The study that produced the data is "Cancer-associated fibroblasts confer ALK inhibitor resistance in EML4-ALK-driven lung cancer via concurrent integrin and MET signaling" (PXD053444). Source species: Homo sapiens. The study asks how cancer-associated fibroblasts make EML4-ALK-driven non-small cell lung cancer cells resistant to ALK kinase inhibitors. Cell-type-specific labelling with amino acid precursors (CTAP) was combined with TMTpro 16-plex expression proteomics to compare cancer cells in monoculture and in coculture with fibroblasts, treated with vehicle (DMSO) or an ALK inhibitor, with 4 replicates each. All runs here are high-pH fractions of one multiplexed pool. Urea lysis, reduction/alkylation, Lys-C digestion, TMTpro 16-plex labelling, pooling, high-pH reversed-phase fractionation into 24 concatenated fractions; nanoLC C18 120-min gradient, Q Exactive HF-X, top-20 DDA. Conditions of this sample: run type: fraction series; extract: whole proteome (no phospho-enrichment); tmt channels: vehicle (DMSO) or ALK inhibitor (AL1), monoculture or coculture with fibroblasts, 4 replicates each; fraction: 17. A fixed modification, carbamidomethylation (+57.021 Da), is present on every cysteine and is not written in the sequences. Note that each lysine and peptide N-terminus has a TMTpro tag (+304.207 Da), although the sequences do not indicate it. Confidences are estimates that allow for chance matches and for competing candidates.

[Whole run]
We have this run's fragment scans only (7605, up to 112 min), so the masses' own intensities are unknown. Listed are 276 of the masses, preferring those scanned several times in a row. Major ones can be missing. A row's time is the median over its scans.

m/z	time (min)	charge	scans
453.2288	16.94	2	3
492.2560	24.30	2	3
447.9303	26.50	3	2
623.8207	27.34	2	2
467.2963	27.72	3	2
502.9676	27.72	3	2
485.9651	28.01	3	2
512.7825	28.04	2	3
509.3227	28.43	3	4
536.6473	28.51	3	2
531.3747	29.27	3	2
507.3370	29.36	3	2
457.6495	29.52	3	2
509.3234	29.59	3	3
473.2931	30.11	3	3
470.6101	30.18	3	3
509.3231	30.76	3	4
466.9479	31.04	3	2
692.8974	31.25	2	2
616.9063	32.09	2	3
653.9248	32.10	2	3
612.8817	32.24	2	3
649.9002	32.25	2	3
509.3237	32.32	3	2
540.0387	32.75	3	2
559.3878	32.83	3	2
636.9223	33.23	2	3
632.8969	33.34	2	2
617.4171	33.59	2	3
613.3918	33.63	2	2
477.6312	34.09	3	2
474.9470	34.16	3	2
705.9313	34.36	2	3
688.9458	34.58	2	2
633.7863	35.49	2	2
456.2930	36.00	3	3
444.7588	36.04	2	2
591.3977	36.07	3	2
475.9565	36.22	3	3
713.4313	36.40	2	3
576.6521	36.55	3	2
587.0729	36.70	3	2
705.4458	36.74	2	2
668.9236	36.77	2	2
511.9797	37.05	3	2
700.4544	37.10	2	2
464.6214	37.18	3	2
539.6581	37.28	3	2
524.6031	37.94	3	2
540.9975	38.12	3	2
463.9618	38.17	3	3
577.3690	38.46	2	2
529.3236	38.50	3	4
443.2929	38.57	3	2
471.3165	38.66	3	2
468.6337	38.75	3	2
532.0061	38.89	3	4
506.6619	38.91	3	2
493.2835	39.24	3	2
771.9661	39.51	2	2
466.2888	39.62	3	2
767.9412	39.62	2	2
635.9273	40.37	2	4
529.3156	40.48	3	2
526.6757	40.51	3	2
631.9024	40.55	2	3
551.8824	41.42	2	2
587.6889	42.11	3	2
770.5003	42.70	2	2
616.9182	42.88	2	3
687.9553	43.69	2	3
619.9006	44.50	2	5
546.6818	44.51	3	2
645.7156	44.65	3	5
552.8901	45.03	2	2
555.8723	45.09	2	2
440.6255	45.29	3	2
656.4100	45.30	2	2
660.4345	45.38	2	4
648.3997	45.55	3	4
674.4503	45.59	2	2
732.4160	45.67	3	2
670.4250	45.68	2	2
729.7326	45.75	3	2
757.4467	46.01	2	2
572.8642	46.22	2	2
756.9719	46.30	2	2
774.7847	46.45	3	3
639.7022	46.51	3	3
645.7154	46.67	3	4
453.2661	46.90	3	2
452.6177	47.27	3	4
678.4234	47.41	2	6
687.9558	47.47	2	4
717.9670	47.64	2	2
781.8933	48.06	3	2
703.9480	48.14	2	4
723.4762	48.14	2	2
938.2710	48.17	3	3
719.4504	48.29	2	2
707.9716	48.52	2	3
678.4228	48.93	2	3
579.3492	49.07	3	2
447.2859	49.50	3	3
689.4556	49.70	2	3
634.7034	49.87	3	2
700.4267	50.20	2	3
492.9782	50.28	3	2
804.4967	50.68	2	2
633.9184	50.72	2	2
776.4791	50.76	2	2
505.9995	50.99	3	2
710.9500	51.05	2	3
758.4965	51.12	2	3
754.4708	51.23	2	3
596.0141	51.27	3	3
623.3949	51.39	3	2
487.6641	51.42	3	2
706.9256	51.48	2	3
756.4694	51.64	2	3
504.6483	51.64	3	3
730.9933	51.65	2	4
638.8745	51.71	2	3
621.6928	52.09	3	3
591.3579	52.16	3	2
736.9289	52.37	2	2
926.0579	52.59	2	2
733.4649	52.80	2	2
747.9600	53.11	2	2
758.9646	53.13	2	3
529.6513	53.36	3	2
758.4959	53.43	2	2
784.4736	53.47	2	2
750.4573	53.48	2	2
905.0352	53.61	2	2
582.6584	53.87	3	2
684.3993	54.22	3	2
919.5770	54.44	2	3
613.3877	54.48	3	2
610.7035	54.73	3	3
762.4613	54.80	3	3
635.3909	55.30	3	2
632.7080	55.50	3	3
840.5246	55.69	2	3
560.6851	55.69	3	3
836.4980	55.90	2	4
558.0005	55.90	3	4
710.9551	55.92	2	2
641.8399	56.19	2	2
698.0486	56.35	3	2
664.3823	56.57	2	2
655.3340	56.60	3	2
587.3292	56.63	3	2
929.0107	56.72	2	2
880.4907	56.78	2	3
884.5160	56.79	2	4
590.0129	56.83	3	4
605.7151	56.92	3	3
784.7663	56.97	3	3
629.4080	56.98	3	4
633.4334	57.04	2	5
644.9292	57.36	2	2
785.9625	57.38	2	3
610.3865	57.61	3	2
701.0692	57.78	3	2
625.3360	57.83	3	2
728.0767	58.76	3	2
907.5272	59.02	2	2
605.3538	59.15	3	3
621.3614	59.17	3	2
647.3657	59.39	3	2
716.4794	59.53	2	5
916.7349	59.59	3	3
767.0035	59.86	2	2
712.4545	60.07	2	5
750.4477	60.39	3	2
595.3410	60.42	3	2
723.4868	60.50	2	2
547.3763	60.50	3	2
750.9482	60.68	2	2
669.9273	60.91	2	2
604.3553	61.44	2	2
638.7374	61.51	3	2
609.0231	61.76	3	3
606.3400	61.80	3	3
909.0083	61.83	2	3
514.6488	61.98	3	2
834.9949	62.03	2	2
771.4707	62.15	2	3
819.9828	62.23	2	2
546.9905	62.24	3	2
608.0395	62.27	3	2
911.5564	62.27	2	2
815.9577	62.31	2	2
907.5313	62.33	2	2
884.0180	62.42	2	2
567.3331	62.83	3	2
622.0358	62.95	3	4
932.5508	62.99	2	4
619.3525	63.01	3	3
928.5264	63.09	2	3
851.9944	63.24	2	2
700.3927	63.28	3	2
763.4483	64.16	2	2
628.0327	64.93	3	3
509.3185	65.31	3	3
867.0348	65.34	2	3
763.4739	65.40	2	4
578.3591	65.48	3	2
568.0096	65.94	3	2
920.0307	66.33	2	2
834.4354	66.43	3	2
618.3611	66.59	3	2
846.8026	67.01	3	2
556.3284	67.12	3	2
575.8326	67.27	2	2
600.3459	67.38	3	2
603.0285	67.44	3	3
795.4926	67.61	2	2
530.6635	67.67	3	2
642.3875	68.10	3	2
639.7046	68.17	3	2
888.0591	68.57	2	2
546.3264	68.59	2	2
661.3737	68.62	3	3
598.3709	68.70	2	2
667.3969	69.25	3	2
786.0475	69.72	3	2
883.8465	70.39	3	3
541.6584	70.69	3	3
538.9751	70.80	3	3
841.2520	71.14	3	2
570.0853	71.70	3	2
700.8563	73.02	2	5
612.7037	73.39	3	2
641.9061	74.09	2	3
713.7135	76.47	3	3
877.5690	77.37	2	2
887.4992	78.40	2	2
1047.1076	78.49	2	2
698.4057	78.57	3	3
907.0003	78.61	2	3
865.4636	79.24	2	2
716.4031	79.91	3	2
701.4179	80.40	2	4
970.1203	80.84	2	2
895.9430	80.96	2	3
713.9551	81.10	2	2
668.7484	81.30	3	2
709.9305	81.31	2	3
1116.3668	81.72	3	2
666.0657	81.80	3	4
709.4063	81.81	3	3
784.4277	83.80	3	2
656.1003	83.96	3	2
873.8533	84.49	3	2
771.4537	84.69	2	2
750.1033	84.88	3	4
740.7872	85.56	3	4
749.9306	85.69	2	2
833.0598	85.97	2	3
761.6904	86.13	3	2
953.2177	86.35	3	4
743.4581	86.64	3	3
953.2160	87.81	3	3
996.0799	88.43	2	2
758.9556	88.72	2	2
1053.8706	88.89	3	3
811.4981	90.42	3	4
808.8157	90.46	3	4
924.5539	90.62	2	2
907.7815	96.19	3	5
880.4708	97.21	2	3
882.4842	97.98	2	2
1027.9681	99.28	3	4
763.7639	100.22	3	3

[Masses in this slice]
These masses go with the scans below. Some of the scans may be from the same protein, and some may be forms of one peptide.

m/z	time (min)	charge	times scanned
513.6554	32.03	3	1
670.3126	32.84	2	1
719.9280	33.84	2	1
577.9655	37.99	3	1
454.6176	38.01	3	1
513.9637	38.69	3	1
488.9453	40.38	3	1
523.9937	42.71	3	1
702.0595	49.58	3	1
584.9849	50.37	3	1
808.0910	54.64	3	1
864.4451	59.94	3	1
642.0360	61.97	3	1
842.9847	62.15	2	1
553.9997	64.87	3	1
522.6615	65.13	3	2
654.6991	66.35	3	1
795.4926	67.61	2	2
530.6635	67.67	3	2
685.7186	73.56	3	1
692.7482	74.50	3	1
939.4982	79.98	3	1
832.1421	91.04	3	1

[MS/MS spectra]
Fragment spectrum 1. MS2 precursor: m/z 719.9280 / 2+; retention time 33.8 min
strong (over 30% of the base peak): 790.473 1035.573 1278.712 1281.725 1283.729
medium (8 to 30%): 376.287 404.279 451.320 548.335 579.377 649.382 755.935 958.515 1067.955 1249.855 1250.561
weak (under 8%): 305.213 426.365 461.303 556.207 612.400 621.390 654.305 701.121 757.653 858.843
Ion assignments:
451.320  y1
579.377  y3
790.473  y5
1035.573  y8
404.279  b1
461.303  b2
548.335  b3
649.382  b4
376.287  a1
621.390  a4
305.213  cleaved tag
Possible peptides:
1. VGSTPNGAK (confidence 99%)
From: Signal transducing adapter molecule 2 (STAM2, O75886)

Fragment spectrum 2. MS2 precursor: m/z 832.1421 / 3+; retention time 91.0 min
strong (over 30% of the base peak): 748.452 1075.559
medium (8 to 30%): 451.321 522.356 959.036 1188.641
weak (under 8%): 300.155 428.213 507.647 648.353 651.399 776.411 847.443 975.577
Ion assignments:
451.321  y1
522.356  y2
651.399  y3
748.452  y4
975.577  y6
648.353  b3
776.411  b4
847.443  b5
1075.559  b7
1188.641  b8
300.155  int. ALD
428.213  int. DIQA
Possible peptides:
1. DDIQALDIFLANLPEAK (confidence 99%)
From: E3 ubiquitin-protein ligase RNF213 (RNF213, Q63HN8)

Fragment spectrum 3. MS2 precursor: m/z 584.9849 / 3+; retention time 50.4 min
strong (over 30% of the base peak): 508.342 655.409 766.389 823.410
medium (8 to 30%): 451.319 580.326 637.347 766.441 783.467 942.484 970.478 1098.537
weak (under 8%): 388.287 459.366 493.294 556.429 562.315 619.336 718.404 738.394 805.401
Ion assignments:
451.319  y1
508.342  y2
655.409  y3
783.467  y4
493.294  b2
580.326  b3
637.347  b4
766.389  b5
823.410  b6
970.478  b7
1098.537  b8
766.441  y4-NH3
562.315  b3-H2O
619.336  b4-H2O
805.401  b6-H2O
738.394  a5
942.484  a7
Possible peptides:
1. STSGEGFQFGK (confidence 99%)
From: E3 SUMO-protein ligase RanBP2 (RANBP2, P49792) (or a close relative)

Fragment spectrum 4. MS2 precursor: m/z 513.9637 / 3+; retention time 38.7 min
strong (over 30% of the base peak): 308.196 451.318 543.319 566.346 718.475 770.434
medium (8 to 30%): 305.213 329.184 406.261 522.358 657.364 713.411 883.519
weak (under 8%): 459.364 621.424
Ion assignments:
451.318  y1
566.346  y2
713.411  y3
883.519  y5
406.261  b1
543.319  b2
657.364  b3
329.184  b3 2+
305.213  cleaved tag
Possible peptides:
1. THNIGFDK (confidence 99%)
From: Nucleolar protein 8 (NOL8, Q76FK4)

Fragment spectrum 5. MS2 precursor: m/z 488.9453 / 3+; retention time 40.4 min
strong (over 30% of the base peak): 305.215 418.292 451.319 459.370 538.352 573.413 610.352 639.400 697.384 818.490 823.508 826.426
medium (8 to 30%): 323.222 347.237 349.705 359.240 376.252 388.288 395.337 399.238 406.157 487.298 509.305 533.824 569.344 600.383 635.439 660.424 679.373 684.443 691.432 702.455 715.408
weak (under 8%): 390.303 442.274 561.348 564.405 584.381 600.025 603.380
Ion assignments:
451.319  y1
538.352  y2
639.400  y3
509.305  b2
610.352  b3
697.384  b4
826.426  b5
679.373  b4-H2O
305.215  cleaved tag
Possible peptides:
1. FGTSETSK (confidence 99%)
From: E3 SUMO-protein ligase RanBP2 (RANBP2, P49792)

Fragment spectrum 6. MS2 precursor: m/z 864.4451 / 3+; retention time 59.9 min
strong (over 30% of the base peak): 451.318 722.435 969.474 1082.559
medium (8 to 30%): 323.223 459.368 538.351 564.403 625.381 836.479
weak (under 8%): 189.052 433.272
Ion assignments:
451.318  y1
538.351  y2
625.381  y3
722.435  y4
836.479  y5
433.272  b1
969.474  b6
1082.559  b7
Possible peptides:
1. QFSNMGLLSQTEDNPSSK (confidence 90%)
From: Trinucleotide repeat-containing gene 6B protein (TNRC6B, Q9UPQ9)

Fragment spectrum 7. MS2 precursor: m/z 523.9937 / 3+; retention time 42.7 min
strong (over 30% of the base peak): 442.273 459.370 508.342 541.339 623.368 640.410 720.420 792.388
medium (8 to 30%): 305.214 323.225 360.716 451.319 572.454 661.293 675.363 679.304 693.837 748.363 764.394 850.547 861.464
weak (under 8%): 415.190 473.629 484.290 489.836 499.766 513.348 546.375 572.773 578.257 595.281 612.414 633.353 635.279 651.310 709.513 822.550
Ion assignments:
451.319  y1
508.342  y2
623.368  y3
720.420  y4
360.716  y4 2+
442.273  b1
541.339  b2
640.410  b3
850.547  b5
513.348  a2
612.414  a3
822.550  a5
305.214  cleaved tag
Possible peptides:
1. HVVPLPDGK (confidence 99%)
From: E3 ubiquitin-protein ligase RNF213 (RNF213, Q63HN8)

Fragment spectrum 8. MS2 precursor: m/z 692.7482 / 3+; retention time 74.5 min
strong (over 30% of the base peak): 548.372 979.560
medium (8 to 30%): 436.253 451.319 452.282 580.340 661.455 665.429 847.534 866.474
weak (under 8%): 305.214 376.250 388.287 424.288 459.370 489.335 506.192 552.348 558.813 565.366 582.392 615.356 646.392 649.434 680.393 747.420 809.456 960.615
Ion assignments:
451.319  y1
548.372  y2
661.455  y3
847.534  y4
960.615  y5
436.253  b1
646.392  b3
809.456  b4
866.474  b5
979.560  b6
558.813  b7 2+
615.356  b8 2+
305.214  cleaved tag
Possible peptides:
1. MPLYGLHLWLPK (confidence 99%)
From: NADH-ubiquinone oxidoreductase chain 4 (MT-ND4, P03905)

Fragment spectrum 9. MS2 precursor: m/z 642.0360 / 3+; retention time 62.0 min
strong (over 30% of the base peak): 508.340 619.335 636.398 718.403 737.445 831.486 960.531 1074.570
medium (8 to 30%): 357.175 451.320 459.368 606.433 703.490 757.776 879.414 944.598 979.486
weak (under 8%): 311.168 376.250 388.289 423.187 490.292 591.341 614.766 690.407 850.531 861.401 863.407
Ion assignments:
451.320  y1
508.340  y2
636.398  y3
737.445  y4
850.531  y5
376.250  b1
490.292  b2
619.335  b3
718.403  b4
831.486  b5
960.531  b6
1074.570  b7
591.341  a3
690.407  a4
357.175  int. LEN
Possible peptides:
1. ANEVLENLTQGK (confidence 99%)
From: Trafficking protein particle complex subunit 11 (TRAPPC11, Q7Z392)

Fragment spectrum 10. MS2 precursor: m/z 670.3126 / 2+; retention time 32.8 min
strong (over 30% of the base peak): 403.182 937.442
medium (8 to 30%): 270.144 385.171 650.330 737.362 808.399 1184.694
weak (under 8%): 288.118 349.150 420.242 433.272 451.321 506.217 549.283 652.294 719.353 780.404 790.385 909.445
Ion assignments:
403.182  y4
420.242  b1
549.283  b2
650.330  b3
737.362  b4
808.399  b5
937.442  b6
288.118  y3-H2O
385.171  y4-H2O
719.353  b4-H2O
790.385  b5-H2O
780.404  a5
909.445  a6
270.144  int. PAT
Possible peptides:
1. DETSAEPATD (confidence 99%)
From: Protein farnesyltransferase subunit beta (FNTB, P49356)

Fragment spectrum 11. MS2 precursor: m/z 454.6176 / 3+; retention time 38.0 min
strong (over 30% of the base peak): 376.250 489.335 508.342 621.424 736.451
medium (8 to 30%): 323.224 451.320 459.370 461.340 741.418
Ion assignments:
451.320  y1
508.342  y2
621.424  y3
736.451  y4
376.250  b1
489.335  b2
741.418  b4
461.340  a2
Possible peptides:
1. AIHDLGK (confidence 99%)
From: Protein HTATIP2 (HTATIP2, Q9BUP3)

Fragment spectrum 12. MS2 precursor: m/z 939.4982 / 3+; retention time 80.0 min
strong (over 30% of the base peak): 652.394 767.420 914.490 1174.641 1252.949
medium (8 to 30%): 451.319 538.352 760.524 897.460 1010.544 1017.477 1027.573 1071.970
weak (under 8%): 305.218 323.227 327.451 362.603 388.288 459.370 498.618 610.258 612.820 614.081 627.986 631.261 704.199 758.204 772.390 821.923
Ion assignments:
451.319  y1
538.352  y2
652.394  y3
767.420  y4
914.490  y5
1027.573  y6
1174.641  y7
772.390  b11 2+
821.923  b12 2+
897.460  y5-NH3
1010.544  y6-NH3
Possible peptides:
1. LNEGHTLDMDLVFLFDNSK (confidence 90%)
From: Inhibitor of nuclear factor kappa-B kinase subunit beta (IKBKB, O14920)

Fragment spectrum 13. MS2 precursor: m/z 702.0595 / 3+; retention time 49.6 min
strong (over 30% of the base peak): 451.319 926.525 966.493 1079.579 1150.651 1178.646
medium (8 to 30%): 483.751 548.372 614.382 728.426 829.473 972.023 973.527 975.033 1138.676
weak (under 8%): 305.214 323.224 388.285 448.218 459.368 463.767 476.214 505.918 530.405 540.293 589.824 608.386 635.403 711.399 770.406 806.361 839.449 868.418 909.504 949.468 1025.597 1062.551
Ion assignments:
451.319  y1
614.382  y2
728.426  y3
829.473  y4
926.525  y5
463.767  y5 2+
1025.597  y6
1138.676  y7
608.386  b2
966.493  b5
483.751  b5 2+
1079.579  b6
540.293  b6 2+
1178.646  b7
589.824  b7 2+
711.399  y3-NH3
909.504  y5-NH3
949.468  b5-NH3
1062.551  b6-NH3
1150.651  a7
476.214  int. PTNY
305.214  cleaved tag
Possible peptides:
1. FRNEDIVPTNYK (confidence 99%)
From: Peroxisomal membrane protein PMP34 (SLC25A17, O43808)

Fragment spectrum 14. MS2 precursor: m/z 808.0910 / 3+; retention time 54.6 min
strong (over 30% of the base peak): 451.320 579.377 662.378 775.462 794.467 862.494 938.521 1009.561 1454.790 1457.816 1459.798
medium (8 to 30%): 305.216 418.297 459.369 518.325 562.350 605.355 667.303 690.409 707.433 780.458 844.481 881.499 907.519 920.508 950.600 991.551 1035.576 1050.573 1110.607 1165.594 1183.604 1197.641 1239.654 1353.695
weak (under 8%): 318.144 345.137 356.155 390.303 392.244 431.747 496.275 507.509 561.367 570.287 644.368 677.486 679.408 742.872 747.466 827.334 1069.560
Ion assignments:
451.320  y1
579.377  y2
707.433  y3
794.467  y4
881.499  y5
938.521  y6
1069.560  y7
1183.604  y8
518.325  b2
605.355  b3
662.378  b4
775.462  b5
862.494  b6
1009.561  b7
1110.607  b8
1239.654  b9
1353.695  b10
561.367  y2-H2O
562.350  y2-NH3
690.409  y3-NH3
920.508  y6-H2O
1165.594  y8-H2O
644.368  b4-H2O
844.481  b6-H2O
991.551  b7-H2O
747.466  a5
345.137  int. TEN
305.216  cleaved tag
Possible peptides:
1. NVSGISFTENMGSSQQK (confidence 99%)
From: E3 SUMO-protein ligase RanBP2 (RANBP2, P49792)

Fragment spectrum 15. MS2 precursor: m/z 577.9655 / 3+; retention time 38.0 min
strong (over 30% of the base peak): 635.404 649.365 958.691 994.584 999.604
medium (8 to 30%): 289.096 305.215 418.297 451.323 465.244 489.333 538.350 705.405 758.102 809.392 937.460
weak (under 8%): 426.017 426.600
Ion assignments:
451.323  y1
538.350  y2
635.404  y3
465.244  b1
649.365  b3
809.392  b4
937.460  b5
289.096  int. CQ
305.215  cleaved tag
Possible peptides:
1. CIACQCPSK (confidence 99%)
From: E3 SUMO-protein ligase RanBP2 (RANBP2, P49792)

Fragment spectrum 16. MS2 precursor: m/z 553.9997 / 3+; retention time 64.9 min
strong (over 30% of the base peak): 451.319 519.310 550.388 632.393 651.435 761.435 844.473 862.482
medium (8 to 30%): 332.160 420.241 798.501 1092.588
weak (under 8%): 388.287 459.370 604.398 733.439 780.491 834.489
Ion assignments:
451.319  y1
550.388  y2
651.435  y3
798.501  y4
420.241  b1
519.310  b2
632.393  b3
761.435  b4
862.482  b5
780.491  y4-H2O
844.473  b5-H2O
1092.588  b7-H2O
604.398  a3
733.439  a4
834.489  a5
Possible peptides:
1. DVLETFTVK (confidence 99%)
From: CD9 antigen (CD9, P21926)

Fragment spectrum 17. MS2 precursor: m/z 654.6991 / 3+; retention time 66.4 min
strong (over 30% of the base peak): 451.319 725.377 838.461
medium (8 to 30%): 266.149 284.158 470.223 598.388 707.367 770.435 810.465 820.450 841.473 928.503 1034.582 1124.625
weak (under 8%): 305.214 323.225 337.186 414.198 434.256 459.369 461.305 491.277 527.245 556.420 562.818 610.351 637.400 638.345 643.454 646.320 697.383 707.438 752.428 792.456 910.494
Ion assignments:
451.319  y1
598.388  y2
770.435  y4
841.473  y5
928.503  y6
1124.625  y8
562.818  y8 2+
434.256  b1
491.277  b2
638.345  b3
725.377  b4
838.461  b5
1034.582  b7
637.400  y3-H2O
752.428  y4-H2O
910.494  y6-H2O
707.367  b4-H2O
820.450  b5-H2O
610.351  a3
697.383  a4
810.465  a5
266.149  int. PVS-H2O
284.158  int. PVS
470.223  int. PVSAD
527.245  int. PVSADG
305.214  cleaved tag
Possible peptides:
1. EGFSIPVSADGFK (confidence 99%)
From: E3 SUMO-protein ligase RanBP2 (RANBP2, P49792) (or a close relative)

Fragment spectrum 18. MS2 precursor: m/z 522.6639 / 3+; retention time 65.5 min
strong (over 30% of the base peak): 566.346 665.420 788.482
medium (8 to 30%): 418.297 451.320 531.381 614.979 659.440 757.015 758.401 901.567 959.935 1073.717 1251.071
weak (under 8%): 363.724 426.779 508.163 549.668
Ion assignments:
451.320  y1
566.346  y2
665.420  y3
418.297  b1
531.381  b2
659.440  b3
788.482  b4
901.567  b5
Possible peptides:
1. LIQEIVDK (confidence 99%)
From: Fragile X messenger ribonucleoprotein 1 (FMR1, Q06787)

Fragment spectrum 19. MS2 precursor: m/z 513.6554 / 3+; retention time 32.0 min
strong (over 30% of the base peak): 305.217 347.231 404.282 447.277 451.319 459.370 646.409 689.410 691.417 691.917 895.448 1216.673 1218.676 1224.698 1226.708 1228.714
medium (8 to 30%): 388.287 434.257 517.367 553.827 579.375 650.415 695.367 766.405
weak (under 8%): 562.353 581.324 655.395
Ion assignments:
451.319  y1
579.375  y2
650.415  y3
447.277  y5 2+
404.282  b1
517.367  b2
646.409  b3
562.353  y2-NH3
Possible peptides:
1. VIESRAQK (confidence 95%)
From: Tropomyosin alpha-1 chain (TPM1, P09493)

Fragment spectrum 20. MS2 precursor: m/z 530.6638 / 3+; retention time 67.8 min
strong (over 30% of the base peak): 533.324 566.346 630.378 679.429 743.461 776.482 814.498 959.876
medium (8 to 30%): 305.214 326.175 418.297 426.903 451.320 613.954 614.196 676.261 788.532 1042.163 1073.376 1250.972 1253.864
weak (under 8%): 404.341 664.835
Ion assignments:
451.320  y1
566.346  y2
679.429  y3
776.482  y4
418.297  b1
533.324  b2
630.378  b3
743.461  b4
814.498  b5
305.214  cleaved tag
Possible peptides:
1. IDPLAPLDK (confidence 99%)
From: Alcohol dehydrogenase class-3 (ADH5, P11766)

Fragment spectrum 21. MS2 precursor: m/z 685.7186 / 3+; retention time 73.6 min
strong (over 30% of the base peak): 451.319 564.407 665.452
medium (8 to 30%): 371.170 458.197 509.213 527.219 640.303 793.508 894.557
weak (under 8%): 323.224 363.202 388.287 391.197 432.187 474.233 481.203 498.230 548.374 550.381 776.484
Ion assignments: nothing assigned
Possible peptides: no peptide assigned

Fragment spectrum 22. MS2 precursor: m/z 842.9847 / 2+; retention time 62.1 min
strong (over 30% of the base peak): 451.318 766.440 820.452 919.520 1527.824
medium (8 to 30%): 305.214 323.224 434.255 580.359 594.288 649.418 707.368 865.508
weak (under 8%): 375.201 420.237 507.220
Ion assignments:
451.318  y1
580.359  y2
766.440  y3
865.508  y4
434.255  b1
594.288  b2
707.368  b3
820.452  b4
919.520  b5
305.214  cleaved tag
Possible peptides:
1. ECIIVWEK (confidence 99%)
From: E3 SUMO-protein ligase RanBP2 (RANBP2, P49792)

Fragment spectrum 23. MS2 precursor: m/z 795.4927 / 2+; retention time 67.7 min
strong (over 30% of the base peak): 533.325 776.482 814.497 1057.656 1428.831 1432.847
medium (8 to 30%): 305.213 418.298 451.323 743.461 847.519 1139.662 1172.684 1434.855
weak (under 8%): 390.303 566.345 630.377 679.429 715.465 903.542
The same neutral mass as scan 20, at another charge and at about the same time. Recurring here: that scan's b2, b3, b4, b5, y1, y2, y3 and y4.
Ion assignments:
451.323  y1
566.345  y2
679.429  y3
776.482  y4
847.519  y5
1057.656  y7
1172.684  y8
418.298  b1
533.325  b2
630.377  b3
743.461  b4
814.497  b5
1139.662  b8
390.303  a1
715.465  a4
305.213  cleaved tag
Possible peptides:
1. IDPLAPLDK (confidence 99%)
From: Alcohol dehydrogenase class-3 (ADH5, P11766)

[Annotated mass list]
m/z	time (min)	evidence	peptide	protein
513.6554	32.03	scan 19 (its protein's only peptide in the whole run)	VIESRAQK	TPM1 (rests on one peptide)
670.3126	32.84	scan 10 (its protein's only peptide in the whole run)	DETSAEPATD	FNTB (rests on one peptide)
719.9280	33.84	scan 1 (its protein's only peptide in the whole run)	VGSTPNGAK	STAM2 (rests on one peptide)
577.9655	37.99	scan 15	CIACQCPSK	RANBP2
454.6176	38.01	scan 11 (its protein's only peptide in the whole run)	AIHDLGK	HTATIP2 (rests on one peptide)
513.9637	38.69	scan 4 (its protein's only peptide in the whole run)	THNIGFDK	NOL8 (rests on one peptide)
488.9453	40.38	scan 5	FGTSETSK	RANBP2
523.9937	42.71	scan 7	HVVPLPDGK	RNF213
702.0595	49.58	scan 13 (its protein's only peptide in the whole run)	FRNEDIVPTNYK	SLC25A17 (rests on one peptide)
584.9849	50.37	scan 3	STSGEGFQFGK	RANBP2 (or a close relative)
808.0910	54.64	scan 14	NVSGISFTENMGSSQQK	RANBP2
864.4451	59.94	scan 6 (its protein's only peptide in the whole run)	QFSNMGLLSQTEDNPSSK	TNRC6B (rests on one peptide)
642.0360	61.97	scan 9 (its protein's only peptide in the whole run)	ANEVLENLTQGK	TRAPPC11 (rests on one peptide)
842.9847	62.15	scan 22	ECIIVWEK	RANBP2
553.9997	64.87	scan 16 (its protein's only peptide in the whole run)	DVLETFTVK	CD9 (rests on one peptide)
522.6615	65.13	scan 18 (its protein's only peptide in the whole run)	LIQEIVDK	FMR1 (rests on one peptide)
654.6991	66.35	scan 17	EGFSIPVSADGFK	RANBP2 (or a close relative)
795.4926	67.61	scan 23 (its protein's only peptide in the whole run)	IDPLAPLDK	ADH5 (rests on one peptide)
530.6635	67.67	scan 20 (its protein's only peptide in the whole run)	IDPLAPLDK	ADH5 (rests on one peptide)
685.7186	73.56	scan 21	unlabelled	-
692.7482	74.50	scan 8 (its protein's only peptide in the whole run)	MPLYGLHLWLPK	MT-ND4 (rests on one peptide)
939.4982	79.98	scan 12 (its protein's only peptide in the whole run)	LNEGHTLDMDLVFLFDNSK	IKBKB (rests on one peptide)
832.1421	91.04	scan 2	DDIQALDIFLANLPEAK	RNF213

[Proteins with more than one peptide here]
- Scans 2 and 7: 2 peptides of E3 ubiquitin-protein ligase RNF213 (RNF213, Q63HN8). These scans cover residues 597-605 and 2991-3007 of its 5207 residues.
- Scans 3, 5, 14, 15, 17 and 22: 6 peptides of E3 SUMO-protein ligase RanBP2 (RANBP2, P49792). These scans cover residues 1105-1121, 1523-1530, 1744-1752, 1887-1899, 1953-1963 and 2709-2716 of its 3224 residues. 2 of the peptides could also come from a close relative.